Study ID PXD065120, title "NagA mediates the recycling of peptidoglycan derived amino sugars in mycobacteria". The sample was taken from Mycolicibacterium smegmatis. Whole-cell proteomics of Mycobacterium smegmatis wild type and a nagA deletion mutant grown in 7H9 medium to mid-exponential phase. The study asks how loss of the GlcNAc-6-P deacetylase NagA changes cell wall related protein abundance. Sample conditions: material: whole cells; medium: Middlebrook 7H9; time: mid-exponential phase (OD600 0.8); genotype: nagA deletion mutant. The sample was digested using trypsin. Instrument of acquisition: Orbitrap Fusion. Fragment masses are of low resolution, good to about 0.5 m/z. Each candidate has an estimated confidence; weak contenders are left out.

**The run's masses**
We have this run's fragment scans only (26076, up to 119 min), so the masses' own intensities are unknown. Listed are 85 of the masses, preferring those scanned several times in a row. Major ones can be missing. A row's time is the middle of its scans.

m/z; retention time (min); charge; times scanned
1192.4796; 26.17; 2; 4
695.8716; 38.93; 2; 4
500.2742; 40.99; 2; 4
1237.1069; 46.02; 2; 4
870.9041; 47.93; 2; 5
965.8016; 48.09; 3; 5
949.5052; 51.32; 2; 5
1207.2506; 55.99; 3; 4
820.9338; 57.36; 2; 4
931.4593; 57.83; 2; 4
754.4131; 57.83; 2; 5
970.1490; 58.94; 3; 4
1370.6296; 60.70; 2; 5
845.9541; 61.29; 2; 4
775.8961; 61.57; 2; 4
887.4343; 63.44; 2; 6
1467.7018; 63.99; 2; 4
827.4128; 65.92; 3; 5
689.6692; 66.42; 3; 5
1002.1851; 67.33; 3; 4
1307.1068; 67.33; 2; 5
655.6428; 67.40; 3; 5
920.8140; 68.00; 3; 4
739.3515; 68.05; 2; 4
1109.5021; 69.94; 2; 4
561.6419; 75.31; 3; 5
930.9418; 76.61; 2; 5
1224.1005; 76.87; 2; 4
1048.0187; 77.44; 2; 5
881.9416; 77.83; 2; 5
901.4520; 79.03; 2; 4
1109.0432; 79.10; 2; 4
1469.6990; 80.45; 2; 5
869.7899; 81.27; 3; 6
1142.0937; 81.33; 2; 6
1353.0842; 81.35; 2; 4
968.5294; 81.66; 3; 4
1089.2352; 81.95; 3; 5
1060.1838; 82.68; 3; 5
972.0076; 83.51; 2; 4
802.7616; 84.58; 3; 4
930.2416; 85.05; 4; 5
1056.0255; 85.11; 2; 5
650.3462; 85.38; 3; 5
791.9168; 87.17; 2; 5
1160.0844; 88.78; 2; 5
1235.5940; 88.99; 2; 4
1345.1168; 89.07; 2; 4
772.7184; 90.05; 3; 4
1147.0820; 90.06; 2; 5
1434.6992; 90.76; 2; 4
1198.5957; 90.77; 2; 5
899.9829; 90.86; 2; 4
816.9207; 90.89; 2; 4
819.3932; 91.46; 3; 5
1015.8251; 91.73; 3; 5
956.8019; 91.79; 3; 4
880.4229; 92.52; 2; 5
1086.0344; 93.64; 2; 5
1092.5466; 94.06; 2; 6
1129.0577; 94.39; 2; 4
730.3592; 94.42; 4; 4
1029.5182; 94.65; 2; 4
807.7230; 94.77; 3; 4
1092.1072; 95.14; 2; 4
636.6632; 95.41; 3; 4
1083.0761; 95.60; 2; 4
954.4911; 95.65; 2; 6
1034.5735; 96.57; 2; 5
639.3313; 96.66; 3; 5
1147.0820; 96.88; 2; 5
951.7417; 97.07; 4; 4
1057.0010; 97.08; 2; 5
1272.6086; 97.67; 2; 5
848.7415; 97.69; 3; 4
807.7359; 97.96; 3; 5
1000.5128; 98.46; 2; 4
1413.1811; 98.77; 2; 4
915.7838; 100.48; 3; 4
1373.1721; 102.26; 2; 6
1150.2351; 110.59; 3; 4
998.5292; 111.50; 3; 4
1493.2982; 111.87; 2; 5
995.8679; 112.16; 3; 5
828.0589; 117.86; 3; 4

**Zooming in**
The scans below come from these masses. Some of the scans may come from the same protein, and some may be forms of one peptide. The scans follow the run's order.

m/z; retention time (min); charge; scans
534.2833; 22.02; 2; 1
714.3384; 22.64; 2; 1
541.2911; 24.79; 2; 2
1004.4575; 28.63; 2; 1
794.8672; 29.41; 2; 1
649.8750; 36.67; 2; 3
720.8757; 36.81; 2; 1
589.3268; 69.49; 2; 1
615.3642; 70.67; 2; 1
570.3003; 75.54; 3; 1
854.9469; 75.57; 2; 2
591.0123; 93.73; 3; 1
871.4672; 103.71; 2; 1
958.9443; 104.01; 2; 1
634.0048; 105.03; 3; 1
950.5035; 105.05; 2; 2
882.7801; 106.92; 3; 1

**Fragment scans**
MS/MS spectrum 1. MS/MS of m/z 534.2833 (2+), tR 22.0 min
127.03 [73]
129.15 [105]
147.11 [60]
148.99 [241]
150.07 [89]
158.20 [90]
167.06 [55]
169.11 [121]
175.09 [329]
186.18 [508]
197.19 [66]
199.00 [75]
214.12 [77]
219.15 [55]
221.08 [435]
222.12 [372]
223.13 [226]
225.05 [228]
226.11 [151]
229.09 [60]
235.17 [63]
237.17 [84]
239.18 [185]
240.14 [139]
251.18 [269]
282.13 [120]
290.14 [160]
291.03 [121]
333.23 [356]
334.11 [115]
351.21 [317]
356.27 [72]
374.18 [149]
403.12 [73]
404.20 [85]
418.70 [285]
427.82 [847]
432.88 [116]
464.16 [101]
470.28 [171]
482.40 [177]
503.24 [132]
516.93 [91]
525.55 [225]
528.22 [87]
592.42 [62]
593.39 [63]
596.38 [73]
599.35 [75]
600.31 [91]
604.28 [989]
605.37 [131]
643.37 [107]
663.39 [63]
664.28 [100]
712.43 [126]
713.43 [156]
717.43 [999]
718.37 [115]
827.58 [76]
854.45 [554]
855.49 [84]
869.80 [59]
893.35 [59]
Ions assigned: y1+ = 175.09, a2+ = 186.18, b2-NH3+ = 197.19, b2+ = 214.12, y2-NH3+ = 229.09, b3-H2O+ = 333.23, b3+ = 351.21, y4-H2O+ = 356.27, y4+ = 374.18, y8++ = 427.82, b4+ = 464.16, y5+ = 503.24, prec-H2O++ = 525.55, y6+ = 604.28, y6+ isotope = 605.37, y7+ = 717.43, y7+ isotope = 718.37, y8+ = 854.45, y8+ isotope = 855.49, b9+ = 893.35
Potential peptides:
- NVHLTEAGAR, confident, 99%
Protein: Protein translocase subunit SecA 2 (secA2, A0QYG9)

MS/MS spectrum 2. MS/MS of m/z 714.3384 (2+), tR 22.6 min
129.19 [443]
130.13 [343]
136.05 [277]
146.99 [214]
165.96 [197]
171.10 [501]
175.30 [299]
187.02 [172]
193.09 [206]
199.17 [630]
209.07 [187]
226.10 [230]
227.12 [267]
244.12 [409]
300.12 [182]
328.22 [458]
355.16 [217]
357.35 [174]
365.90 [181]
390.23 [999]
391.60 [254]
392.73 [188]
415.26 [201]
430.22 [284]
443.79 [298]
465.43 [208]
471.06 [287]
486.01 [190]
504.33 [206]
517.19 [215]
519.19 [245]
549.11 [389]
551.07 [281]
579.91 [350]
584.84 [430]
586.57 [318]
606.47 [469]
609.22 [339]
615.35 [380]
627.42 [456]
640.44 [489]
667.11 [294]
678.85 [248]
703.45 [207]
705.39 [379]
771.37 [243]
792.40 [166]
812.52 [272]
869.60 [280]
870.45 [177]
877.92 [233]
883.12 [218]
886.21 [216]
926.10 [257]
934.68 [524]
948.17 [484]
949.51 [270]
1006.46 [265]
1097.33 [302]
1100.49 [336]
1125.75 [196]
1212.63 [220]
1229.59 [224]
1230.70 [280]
Ions assigned: a2+ = 171.10, b2+ = 199.17, a3+ = 300.12, b3+ = 328.22, y4+ = 390.23, y10++ = 551.07, y11++ = 615.35, b12++ = 627.42, y6+ = 640.44, prec-H2O++ = 705.39, b7-NH3+ = 771.37, y10+ = 1100.49, y11+ = 1229.59
Potential peptides:
- VVEAC[Carbamidomethyl]NDLHSAGR, confident, 99%
Protein: Fructose-bisphosphate aldolase (fba, I7G2B1)

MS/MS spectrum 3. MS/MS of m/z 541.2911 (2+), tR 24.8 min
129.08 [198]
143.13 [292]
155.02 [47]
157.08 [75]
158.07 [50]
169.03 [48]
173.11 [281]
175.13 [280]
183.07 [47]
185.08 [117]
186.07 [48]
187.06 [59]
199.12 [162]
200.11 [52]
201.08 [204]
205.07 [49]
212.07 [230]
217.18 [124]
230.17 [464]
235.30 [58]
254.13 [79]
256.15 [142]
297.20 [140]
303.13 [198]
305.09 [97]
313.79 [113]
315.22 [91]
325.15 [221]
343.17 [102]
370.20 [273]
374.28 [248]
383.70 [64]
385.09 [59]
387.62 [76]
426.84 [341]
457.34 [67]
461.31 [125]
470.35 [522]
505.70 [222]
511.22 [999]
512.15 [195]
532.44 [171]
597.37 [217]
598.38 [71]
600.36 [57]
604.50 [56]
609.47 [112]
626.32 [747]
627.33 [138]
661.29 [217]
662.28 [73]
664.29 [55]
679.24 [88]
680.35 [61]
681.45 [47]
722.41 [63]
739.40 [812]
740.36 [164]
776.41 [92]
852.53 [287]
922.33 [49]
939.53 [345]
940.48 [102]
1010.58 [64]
Ions assigned: b2+ = 143.13, y1-H2O+ = 157.08, y1+ = 175.13, b3-H2O+ = 212.07, b3+ = 230.17, y2+ = 303.13, y5++ = 313.79, a4+ = 315.22, b4-H2O+ = 325.15, b4+ = 343.17, y6++ = 370.20, y3+ = 374.28, y7++ = 426.84, y8++ = 470.35, y9++ = 505.70, y4+ = 511.22, y4+ isotope = 512.15, prec-H2O++ = 532.44, y5+ = 626.32, y5+ isotope = 627.33, y6-NH3+ = 722.41, y6+ = 739.40, y6+ isotope = 740.36, y7+ = 852.53, y8+ = 939.53, y8+ isotope = 940.48, y9+ = 1010.58
Potential peptides:
- AASLLDHAQR, confident, 99%
Protein: Protein translocase subunit SecA 2 (secA2, A0QYG9)

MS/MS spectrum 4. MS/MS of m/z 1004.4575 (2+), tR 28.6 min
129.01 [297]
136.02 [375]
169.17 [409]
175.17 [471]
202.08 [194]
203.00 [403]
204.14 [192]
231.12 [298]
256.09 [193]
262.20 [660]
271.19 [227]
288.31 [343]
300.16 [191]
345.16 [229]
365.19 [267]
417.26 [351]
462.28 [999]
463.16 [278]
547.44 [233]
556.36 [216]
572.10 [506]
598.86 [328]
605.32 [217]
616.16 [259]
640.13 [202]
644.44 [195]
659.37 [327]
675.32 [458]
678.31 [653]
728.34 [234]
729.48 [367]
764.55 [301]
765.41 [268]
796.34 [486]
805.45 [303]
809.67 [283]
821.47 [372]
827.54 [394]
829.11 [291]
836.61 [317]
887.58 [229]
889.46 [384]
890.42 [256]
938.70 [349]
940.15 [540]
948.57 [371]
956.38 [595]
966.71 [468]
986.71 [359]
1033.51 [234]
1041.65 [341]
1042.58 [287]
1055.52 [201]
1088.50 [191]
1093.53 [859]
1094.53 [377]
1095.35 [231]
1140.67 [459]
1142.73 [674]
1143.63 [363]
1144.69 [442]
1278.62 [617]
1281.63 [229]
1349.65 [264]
Ions assigned: imm. Y = 136.02, y1+ = 175.17, b2+ = 231.12, y2+ = 262.20, b3-NH3+ = 271.19, b3+ = 288.31, b4+ = 417.26, y4+ = 462.28, y4+ isotope = 463.16, y9++ = 547.44, y11++ = 640.13, b6+ = 659.37, y12++ = 675.32, y6+ = 678.31, y14++ = 796.34, b15++ = 809.67, y16++ = 889.46, y8+ = 956.38, y9+ = 1093.53, y9+ isotope = 1094.53, y11+ = 1278.62, y12+ = 1349.65
Potential peptides:
- MVGELEAGKHYDTDAESR, confident, 99%
Protein: Protein translocase subunit SecA 2 (secA2, A0QYG9)

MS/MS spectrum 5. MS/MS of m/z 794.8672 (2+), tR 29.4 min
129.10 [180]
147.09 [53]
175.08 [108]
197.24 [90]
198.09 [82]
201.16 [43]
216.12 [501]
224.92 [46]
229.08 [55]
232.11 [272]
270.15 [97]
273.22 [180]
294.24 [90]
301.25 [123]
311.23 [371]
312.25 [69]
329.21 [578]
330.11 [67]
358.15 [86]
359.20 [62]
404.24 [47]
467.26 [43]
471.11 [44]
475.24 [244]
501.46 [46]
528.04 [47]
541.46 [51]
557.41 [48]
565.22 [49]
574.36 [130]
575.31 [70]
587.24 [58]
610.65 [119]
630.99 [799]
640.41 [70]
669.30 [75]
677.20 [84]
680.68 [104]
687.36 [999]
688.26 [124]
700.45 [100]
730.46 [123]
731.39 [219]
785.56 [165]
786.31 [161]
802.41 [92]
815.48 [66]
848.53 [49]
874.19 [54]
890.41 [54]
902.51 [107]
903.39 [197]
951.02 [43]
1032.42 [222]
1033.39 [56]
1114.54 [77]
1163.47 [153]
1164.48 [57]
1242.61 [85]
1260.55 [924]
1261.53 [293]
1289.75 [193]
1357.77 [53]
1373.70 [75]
Ions assigned: y1+ = 175.08, b2+ = 216.12, y2+ = 232.11, a3+ = 301.25, b3-H2O+ = 311.23, b3+ = 329.21, y4+ = 404.24, y5+ = 475.24, b5+ = 557.41, y12++ = 630.99, y7+ = 687.36, y7+ isotope = 688.26, y8+ = 802.41, b8+ = 902.51, y9+ = 903.39, y10+ = 1032.42, y10+ isotope = 1033.39, b10+ = 1114.54, y11+ = 1163.47, y11+ isotope = 1164.48, b12+ = 1242.61, y12+ = 1260.55, y12+ isotope = 1261.53, b13+ = 1357.77, y13+ = 1373.70
Potential peptides:
- SKLPMETDPDAGDGR, confident, 99%
Protein: Protein translocase subunit SecA 2 (secA2, A0QYG9)

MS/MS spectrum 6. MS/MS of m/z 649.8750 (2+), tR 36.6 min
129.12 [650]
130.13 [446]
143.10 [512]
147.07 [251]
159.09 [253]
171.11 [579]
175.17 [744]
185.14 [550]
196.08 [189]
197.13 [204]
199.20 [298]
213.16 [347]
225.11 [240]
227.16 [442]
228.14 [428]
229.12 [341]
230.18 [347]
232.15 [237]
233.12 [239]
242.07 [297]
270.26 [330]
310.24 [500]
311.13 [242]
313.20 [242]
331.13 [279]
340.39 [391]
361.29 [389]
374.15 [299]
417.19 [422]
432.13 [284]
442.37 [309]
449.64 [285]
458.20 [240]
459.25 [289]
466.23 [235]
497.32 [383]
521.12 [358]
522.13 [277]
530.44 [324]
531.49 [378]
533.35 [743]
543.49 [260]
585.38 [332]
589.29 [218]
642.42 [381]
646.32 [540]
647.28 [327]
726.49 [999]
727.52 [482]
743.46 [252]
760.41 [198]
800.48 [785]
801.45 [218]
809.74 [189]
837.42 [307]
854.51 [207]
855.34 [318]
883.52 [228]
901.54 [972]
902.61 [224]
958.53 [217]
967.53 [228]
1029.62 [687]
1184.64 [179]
Ions assigned: a2+ = 143.10, b2+ = 171.11, y1+ = 175.17, a3+ = 242.07, b3+ or y2-H2O+ = 270.26, y5+ = 585.38, y6+ = 642.42, y7+ = 743.46, y8+ = 800.48, y8+ isotope = 801.45, y9-H2O+ = 883.52, y9+ = 901.54, y9+ isotope = 902.61, y10+ = 1029.62
Potential peptides:
- AVVQTGTGPTVIR, confident, 99%
Protein: Flavoprotein (MSMEI_4234, I7FH17)

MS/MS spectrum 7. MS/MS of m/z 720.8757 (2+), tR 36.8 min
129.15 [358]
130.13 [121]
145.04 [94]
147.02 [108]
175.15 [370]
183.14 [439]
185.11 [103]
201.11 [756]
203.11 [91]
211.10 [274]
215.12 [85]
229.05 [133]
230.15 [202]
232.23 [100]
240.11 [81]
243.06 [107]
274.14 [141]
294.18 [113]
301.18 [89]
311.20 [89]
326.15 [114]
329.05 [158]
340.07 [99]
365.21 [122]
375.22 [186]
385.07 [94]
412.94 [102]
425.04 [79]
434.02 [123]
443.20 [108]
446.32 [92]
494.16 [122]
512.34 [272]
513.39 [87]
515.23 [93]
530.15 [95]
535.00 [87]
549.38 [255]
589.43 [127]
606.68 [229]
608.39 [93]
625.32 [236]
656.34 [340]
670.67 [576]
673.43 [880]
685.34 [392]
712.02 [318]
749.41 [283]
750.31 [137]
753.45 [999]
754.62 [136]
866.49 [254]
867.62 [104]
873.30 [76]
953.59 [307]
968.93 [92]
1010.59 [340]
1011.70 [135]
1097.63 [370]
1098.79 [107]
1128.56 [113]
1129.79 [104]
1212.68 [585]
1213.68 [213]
Ions assigned: y1+ = 175.15, a2+ = 201.11, b2-H2O+ = 211.10, b2+ = 229.05, y2+ = 274.14, b3-H2O+ = 326.15, y3+ = 375.22, y8-H2O++ = 425.04, y8++ = 434.02, y4+ = 512.34, y4+ isotope = 513.39, y11++ = 549.38, y5-NH3+ = 608.39, y5+ = 625.32, y13++ = 656.34, prec-H2O++ = 712.02, y7+ = 753.45, y7+ isotope = 754.62, y8+ = 866.49, y8+ isotope = 867.62, y9+ = 953.59, y10+ = 1010.59, y10+ isotope = 1011.70, y11+ = 1097.63, y11+ isotope = 1098.79, y12+ = 1212.68, y12+ isotope = 1213.68
Potential peptides:
- EVDSGSLGALHTVR, confident, 99%
Protein: Myo-inositol 2-dehydrogenase (MSMEI_4532, I7GCM4)

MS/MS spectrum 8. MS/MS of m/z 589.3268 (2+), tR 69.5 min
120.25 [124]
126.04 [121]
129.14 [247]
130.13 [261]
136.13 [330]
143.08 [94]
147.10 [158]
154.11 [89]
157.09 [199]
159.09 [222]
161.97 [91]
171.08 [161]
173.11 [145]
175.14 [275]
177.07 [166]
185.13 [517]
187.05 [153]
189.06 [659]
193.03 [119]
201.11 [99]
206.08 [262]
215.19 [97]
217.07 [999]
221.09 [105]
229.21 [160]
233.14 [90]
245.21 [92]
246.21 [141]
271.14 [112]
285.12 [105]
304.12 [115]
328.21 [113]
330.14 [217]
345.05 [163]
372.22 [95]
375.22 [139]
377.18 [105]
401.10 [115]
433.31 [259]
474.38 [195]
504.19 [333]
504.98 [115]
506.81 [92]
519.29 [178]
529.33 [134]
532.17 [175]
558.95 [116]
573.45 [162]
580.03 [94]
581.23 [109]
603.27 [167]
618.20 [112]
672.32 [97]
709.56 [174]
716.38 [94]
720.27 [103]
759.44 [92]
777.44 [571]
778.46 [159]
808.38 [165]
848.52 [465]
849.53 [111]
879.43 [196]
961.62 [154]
Ions assigned: y1-H2O+ = 129.14, y1+ = 147.10, a2+ = 189.06, b2+ = 217.07, y2+ = 246.21, y3-NH3+ = 328.21, b3+ = 330.14, b4+ = 401.10, y4+ = 474.38, y5+ = 573.45, y7-H2O+ = 759.44, y7+ = 777.44, y7+ isotope = 778.46, y8+ = 848.52, y8+ isotope = 849.53, y9+ = 961.62
Potential peptides:
- SELAGFVEVVK, confident, 99%
Protein: Myo-inositol 2-dehydrogenase (MSMEI_4532, I7GCM4)

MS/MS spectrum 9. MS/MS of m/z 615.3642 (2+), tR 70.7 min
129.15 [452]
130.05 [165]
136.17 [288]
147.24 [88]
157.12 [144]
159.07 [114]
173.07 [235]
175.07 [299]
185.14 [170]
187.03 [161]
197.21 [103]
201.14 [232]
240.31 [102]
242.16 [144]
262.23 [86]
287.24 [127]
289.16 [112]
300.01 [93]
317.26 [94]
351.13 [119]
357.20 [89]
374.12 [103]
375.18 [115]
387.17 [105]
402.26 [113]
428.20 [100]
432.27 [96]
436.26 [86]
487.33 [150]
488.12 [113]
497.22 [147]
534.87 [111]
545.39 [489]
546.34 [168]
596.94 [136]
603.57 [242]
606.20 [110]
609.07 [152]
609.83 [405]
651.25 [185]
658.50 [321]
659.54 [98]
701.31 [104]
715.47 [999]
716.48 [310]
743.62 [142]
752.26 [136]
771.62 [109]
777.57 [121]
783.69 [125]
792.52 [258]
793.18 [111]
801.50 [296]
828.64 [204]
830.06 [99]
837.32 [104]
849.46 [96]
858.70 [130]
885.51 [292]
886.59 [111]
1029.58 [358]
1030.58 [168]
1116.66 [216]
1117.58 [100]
Ions assigned: y1-H2O+ = 157.12, a2+ = 173.07, y1+ = 175.07, b2+ = 201.14, y2+ = 262.23, a4+ = 317.26, y3-H2O+ = 357.20, y3+ = 375.18, b5+ = 402.26, b6-H2O+ = 497.22, y5+ = 545.39, y5+ isotope = 546.34, y6+ = 658.50, y6+ isotope = 659.54, y7+ = 715.47, y7+ isotope = 716.48, y8+ = 828.64, y9+ = 885.51, y9+ isotope = 886.59, y11+ = 1029.58, y11+ isotope = 1030.58, y12+ = 1116.66, y12+ isotope = 1117.58
Potential peptides:
- LSGSGIGIGILSR, confident, 99%
Protein: Propanediol utilization: dehydratase, medium subunit (MSMEG_1548, A0QSP2)

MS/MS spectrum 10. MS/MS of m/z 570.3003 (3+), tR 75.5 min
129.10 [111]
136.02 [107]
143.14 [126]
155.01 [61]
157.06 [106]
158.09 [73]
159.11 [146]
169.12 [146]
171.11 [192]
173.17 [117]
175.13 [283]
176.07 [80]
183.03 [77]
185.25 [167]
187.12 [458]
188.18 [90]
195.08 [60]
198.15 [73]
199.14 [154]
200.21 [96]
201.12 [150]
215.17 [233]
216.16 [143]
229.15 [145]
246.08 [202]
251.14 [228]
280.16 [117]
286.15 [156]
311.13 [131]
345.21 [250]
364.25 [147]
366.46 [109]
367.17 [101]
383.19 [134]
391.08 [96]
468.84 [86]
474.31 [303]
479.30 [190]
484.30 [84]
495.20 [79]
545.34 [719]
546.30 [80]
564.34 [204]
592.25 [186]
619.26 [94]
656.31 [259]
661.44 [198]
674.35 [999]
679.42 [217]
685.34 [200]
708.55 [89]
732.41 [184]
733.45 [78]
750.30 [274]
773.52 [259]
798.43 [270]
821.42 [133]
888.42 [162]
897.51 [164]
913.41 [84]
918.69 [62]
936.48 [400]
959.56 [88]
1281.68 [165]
Ions assigned: y3++ = 173.17, y1+ = 175.13, b3++ = 183.03, y2-NH3+ = 229.15, y2+ = 246.08, b2+ = 251.14, y3+ = 345.21, b3+ = 364.25, b9++ = 468.84, y4+ = 474.31, b4+ = 479.30, y5+ = 545.34, y5+ isotope = 546.30, b5+ = 592.25, y6-H2O+ = 656.31, b6-H2O+ = 661.44, y6+ = 674.35, b6+ = 679.42, b14++ or b7-H2O+ = 732.41, b7+ = 750.30, y7+ = 773.52, y15++ = 798.43, b8+ = 821.42, y8+ = 888.42, b9+ = 936.48, y9+ = 959.56
Potential peptides:
- LHLDLSAADVEAEVAR, confident, 99%
Protein: Glyoxalase family protein (MSMEG_5827, A0R4G7)

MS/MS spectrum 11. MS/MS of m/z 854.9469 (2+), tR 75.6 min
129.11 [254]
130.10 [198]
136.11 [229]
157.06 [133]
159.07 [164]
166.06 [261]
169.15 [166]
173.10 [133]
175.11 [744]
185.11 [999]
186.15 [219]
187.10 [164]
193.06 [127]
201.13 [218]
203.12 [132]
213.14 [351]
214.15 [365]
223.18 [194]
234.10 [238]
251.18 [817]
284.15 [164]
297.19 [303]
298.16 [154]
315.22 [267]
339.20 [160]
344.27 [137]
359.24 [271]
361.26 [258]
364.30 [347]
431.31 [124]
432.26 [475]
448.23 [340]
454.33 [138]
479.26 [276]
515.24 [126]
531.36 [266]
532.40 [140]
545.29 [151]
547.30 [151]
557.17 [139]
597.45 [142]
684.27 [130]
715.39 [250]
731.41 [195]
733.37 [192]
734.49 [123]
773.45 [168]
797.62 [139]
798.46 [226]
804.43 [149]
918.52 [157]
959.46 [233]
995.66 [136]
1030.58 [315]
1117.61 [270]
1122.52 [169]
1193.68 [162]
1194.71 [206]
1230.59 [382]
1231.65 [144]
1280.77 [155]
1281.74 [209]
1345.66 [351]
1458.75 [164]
Same neutral mass as scan 10, in a different charge state and at about the same time. The peaks in common include scan 10's b2+, b3+, b4+, y1+, y5+, y7+, y9+ and y15++.
Ions assigned: y1-H2O+ = 157.06, y1+ = 175.11, a2+ = 223.18, b2+ = 251.18, b3+ = 364.30, b4+ = 479.26, y5+ = 545.29, y7+ = 773.45, y15++ = 798.46, b9-H2O+ = 918.52, y9+ = 959.46, y10+ = 1030.58, y11+ = 1117.61, y12+ = 1230.59, y12+ isotope = 1231.65, y13+ = 1345.66, y14+ = 1458.75
Potential peptides:
- LHLDLSAADVEAEVAR, confident, 99%
Protein: Glyoxalase family protein (MSMEG_5827, A0R4G7)

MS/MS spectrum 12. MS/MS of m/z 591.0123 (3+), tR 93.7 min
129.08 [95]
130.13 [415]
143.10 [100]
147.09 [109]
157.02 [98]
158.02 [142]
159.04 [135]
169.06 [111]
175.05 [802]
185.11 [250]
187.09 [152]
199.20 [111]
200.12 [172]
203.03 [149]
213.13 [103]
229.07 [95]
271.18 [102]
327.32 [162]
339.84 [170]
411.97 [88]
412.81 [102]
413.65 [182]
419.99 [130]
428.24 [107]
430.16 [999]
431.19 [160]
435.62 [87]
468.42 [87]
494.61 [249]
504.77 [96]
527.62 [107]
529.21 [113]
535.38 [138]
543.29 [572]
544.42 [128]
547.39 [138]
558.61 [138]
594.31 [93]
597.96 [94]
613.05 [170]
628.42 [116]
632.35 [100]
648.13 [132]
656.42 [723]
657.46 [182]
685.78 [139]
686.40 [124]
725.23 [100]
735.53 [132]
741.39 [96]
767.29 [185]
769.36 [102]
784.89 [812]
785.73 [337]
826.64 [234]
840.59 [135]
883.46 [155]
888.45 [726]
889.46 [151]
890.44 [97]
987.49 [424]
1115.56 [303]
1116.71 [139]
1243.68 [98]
Ions assigned: y1-H2O+ = 157.02, y1-NH3+ = 158.02, y1+ = 175.05, b2-H2O+ = 185.11, b2+ = 203.03, y2-NH3+ = 271.18, y4+ = 430.16, y4+ isotope = 431.19, b5+ = 529.21, y5+ = 543.29, y5+ isotope = 544.42, y6+ = 656.42, y6+ isotope = 657.46, y14++ = 784.89, y15-H2O++ = 826.64, y8+ = 883.46, b8+ = 888.45, b8+ isotope = 889.46, b9+ = 987.49, b10+ = 1115.56, b10+ isotope = 1116.71
Potential peptides:
- TTGLRPFDVQLLAALR, confident, 99%
Protein: Protein translocase subunit SecA 2 (secA2, A0QYG9)

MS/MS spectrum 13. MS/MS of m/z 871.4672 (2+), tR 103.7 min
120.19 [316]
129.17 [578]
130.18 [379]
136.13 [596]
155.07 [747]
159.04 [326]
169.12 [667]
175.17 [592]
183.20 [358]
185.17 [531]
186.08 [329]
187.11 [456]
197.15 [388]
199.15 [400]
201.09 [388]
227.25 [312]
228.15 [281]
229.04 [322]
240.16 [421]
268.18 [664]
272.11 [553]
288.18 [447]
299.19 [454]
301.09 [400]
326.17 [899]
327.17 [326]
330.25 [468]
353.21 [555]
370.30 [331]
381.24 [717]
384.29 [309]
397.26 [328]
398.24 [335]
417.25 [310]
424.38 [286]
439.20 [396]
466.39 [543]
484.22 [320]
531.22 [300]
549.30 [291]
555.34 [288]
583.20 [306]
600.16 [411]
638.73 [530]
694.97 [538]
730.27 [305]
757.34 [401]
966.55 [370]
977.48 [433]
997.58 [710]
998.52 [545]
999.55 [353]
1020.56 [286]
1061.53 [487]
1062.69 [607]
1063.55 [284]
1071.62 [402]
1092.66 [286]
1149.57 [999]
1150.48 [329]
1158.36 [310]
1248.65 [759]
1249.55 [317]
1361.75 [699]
Ions assigned: imm. Y = 136.13, b2+ = 155.07, imm. W = 159.04, y1+ = 175.17, a3+ = 240.16, b3+ = 268.18, y2+ = 272.11, b4+ = 381.24, y4+ = 549.30, y7+ = 977.48, y8+ = 1092.66, y9+ = 1149.57, y9+ isotope = 1150.48, y10+ = 1248.65, y10+ isotope = 1249.55, y11+ = 1361.75
Potential peptides:
- GPLLLVGDEWLYNPR, confident, 99%
Protein: UPF0434 protein MSMEG_3764 (MSMEG_3764, A0QYS1)

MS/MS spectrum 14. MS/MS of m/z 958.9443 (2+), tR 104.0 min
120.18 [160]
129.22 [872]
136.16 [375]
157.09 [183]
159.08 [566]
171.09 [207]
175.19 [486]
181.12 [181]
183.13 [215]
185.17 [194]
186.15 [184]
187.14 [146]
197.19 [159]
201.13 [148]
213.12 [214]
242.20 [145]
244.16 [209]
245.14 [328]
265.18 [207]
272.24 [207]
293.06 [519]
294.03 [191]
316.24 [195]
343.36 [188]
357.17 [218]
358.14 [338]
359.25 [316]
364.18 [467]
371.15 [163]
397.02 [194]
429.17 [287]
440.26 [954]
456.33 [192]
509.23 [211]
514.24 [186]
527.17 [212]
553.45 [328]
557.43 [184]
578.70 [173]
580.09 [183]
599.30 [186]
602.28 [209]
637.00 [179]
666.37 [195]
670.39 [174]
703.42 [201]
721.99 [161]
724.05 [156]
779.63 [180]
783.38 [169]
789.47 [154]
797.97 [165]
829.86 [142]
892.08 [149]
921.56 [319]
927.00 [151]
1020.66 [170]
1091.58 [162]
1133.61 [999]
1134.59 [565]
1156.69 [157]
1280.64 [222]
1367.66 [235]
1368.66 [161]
Ions assigned: imm. F = 120.18, y1-H2O+ = 157.09, imm. W = 159.08, y1+ = 175.19, a2+ = 265.18, b2+ = 293.06, y3+ = 359.25, b3+ = 364.18, y4-H2O+ = 456.33, y6+ = 602.28, y7+ = 703.42, y9+ = 921.56, y11+ = 1133.61, y11+ isotope = 1134.59, y12+ = 1280.64, y13+ = 1367.66, y13+ isotope = 1368.66
Potential peptides:
- YEAWSFPDFATGADALR, confident, 99%
Protein: Flavoprotein (MSMEI_4234, I7FH17)

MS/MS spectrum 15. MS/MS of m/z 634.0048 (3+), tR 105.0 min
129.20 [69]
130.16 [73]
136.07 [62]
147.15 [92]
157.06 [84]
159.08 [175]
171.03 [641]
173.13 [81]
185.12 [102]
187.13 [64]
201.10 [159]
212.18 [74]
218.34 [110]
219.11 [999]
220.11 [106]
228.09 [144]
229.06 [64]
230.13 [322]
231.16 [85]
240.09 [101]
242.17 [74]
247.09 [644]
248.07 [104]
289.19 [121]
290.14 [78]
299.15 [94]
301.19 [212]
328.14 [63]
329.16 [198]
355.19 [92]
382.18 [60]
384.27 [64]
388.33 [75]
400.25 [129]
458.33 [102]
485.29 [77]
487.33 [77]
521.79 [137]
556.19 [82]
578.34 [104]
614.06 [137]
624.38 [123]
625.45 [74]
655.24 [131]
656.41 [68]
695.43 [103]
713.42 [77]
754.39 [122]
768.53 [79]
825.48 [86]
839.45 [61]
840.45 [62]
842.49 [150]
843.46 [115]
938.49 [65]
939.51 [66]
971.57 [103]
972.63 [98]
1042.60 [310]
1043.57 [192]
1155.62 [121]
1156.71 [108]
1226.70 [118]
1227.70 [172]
Ions assigned: y1-H2O+ = 129.20, y1-NH3+ = 130.16, y1+ = 147.15, y2-NH3+ = 201.10, a2+ = 219.11, b2+ = 247.09, y3+ = 289.19, b3-H2O+ = 328.14, y4+ = 388.33, y15+++ = 485.29, y5+ = 487.33, y10++ = 521.79, y11++ = 578.34, y12++ = 614.06, y6+ = 624.38, y7+ = 695.43, y8-NH3+ = 825.48, b9-H2O+ = 840.45, y8+ = 842.49, y9+ = 971.57, y10+ = 1042.60, y10+ isotope = 1043.57, y11+ = 1155.62, y11+ isotope = 1156.71, y12+ = 1226.70
Potential peptides:
- DMVTGAVALAEFAHVVAAK, confident, 99%
Protein: Fructose-bisphosphate aldolase (fba, I7G2B1)

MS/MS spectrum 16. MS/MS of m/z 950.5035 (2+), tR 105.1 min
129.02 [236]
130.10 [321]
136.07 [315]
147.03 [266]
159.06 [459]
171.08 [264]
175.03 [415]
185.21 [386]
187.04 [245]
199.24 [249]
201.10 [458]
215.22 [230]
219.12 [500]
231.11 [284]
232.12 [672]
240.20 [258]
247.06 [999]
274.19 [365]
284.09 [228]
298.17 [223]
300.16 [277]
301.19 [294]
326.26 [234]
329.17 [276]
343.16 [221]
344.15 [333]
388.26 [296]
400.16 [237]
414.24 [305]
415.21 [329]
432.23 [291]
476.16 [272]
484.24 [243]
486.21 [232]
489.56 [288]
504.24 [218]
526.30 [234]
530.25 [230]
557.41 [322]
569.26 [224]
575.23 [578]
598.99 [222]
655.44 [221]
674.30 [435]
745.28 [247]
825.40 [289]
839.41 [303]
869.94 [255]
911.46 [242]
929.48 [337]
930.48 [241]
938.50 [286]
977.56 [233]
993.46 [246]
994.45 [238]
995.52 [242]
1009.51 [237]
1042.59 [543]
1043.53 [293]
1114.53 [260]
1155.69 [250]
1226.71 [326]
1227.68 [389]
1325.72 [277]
Same neutral mass as scan 15, at another charge and at about the same time. Shared peaks include that scan's b2+, y1+, y4+, y10+, y11+ and y12+.
Ions assigned: y1-H2O+ = 129.02, y1-NH3+ = 130.10, y1+ = 147.03, y2-NH3+ = 201.10, a2+ = 219.12, b2+ = 247.06, y4+ = 388.26, a5+ = 476.16, b5-H2O+ = 486.21, b5+ = 504.24, b6+ = 575.23, b7+ = 674.30, b8+ = 745.28, y8-NH3+ = 825.40, b10-H2O+ = 911.46, b10+ = 929.48, b10+ isotope = 930.48, y10+ = 1042.59, y10+ isotope = 1043.53, y11+ = 1155.69, y12+ = 1226.71, y13+ = 1325.72
Potential peptides:
- DMVTGAVALAEFAHVVAAK, confident, 99%
Protein: Fructose-bisphosphate aldolase (fba, I7G2B1)

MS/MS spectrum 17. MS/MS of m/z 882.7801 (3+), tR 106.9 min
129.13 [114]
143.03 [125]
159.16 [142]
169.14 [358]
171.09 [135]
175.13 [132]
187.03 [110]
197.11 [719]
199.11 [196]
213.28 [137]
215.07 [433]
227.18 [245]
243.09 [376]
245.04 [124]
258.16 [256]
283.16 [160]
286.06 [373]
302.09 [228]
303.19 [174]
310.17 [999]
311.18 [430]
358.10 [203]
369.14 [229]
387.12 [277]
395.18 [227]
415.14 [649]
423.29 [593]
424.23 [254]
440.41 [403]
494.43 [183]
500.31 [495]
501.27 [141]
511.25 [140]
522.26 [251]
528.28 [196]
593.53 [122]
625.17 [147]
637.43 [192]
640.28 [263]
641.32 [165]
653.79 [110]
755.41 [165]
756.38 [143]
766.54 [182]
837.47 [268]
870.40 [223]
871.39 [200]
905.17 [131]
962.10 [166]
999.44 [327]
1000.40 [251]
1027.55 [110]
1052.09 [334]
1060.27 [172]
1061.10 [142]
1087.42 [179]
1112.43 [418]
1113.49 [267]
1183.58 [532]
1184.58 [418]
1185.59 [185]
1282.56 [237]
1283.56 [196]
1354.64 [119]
Ions assigned: y1+ = 175.13, a2+ = 215.07, b2+ = 243.09, y2+ = 303.19, b3+ = 358.10, a4+ = 387.12, b4+ = 415.14, y3+ = 440.41, y8++ = 500.31, b5+ = 528.28, b6+ = 625.17, y5+ = 640.28, y6+ = 755.41, b8+ = 837.47, y7+ = 870.40, y17++ = 962.10, y8+ = 999.44, y8+ isotope = 1000.40, y19++ = 1060.27, y9+ = 1112.43, y9+ isotope = 1113.49, y10+ = 1183.58, y10+ isotope = 1184.58, y11+ = 1282.56, y11+ isotope = 1283.56
Potential peptides:
- IEDGIPVLLVDEAVAIEDDAEHQR, confident, 99%
Protein: UPF0434 protein MSMEG_3764 (MSMEG_3764, A0QYS1)

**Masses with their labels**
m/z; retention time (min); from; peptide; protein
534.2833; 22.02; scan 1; NVHLTEAGAR; secA2
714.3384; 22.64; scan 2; VVEAC[Carbamidomethyl]NDLHSAGR; fba
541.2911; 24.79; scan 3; AASLLDHAQR; secA2
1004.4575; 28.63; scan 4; MVGELEAGKHYDTDAESR; secA2
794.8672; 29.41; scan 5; SKLPMETDPDAGDGR; secA2
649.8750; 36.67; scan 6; AVVQTGTGPTVIR; Flavoprotein (I7FH17)
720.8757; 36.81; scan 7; EVDSGSLGALHTVR; Myo-inositol 2-dehydrogenase (I7GCM4)
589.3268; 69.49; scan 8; SELAGFVEVVK; Myo-inositol 2-dehydrogenase (I7GCM4)
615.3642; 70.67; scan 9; LSGSGIGIGILSR; Propanediol utilization: dehydratase, medium subunit (A0QSP2)
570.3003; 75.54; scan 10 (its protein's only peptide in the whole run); LHLDLSAADVEAEVAR; Glyoxalase family protein (A0R4G7) (rests on one peptide)
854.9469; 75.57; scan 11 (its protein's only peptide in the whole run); LHLDLSAADVEAEVAR; Glyoxalase family protein (A0R4G7) (rests on one peptide)
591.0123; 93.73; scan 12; TTGLRPFDVQLLAALR; secA2
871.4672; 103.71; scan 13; GPLLLVGDEWLYNPR; UPF0434 protein MSMEG_3764 (A0QYS1)
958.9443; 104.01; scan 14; YEAWSFPDFATGADALR; Flavoprotein (I7FH17)
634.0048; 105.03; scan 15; DMVTGAVALAEFAHVVAAK; fba
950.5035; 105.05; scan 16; DMVTGAVALAEFAHVVAAK; fba
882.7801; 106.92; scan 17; IEDGIPVLLVDEAVAIEDDAEHQR; UPF0434 protein MSMEG_3764 (A0QYS1)

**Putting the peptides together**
- Scans 1, 3, 4, 5 and 12: 5 peptides of Protein translocase subunit SecA 2 (secA2, A0QYG9). These scans cover residues 85-100, 248-275, 573-587 and 593-602 of its 784 residues.
- Scans 2, 15 and 16: 2 peptides of Fructose-bisphosphate aldolase (fba, I7G2B1). These scans cover residues 67-85 and 328-340 of its 345 residues.
- Scans 6 and 14: 2 peptides of Flavoprotein (MSMEI_4234, I7FH17). These scans cover residues 279-308 of its 525 residues.
- Scans 7 and 8: 2 peptides of Myo-inositol 2-dehydrogenase (MSMEI_4532, I7GCM4). These scans cover residues 133-146 and 285-295 of its 335 residues.
- Scans 13 and 17: 2 peptides of UPF0434 protein MSMEG_3764 (MSMEG_3764, A0QYS1). These scans cover residues 17-31 and 38-61 of its 69 residues.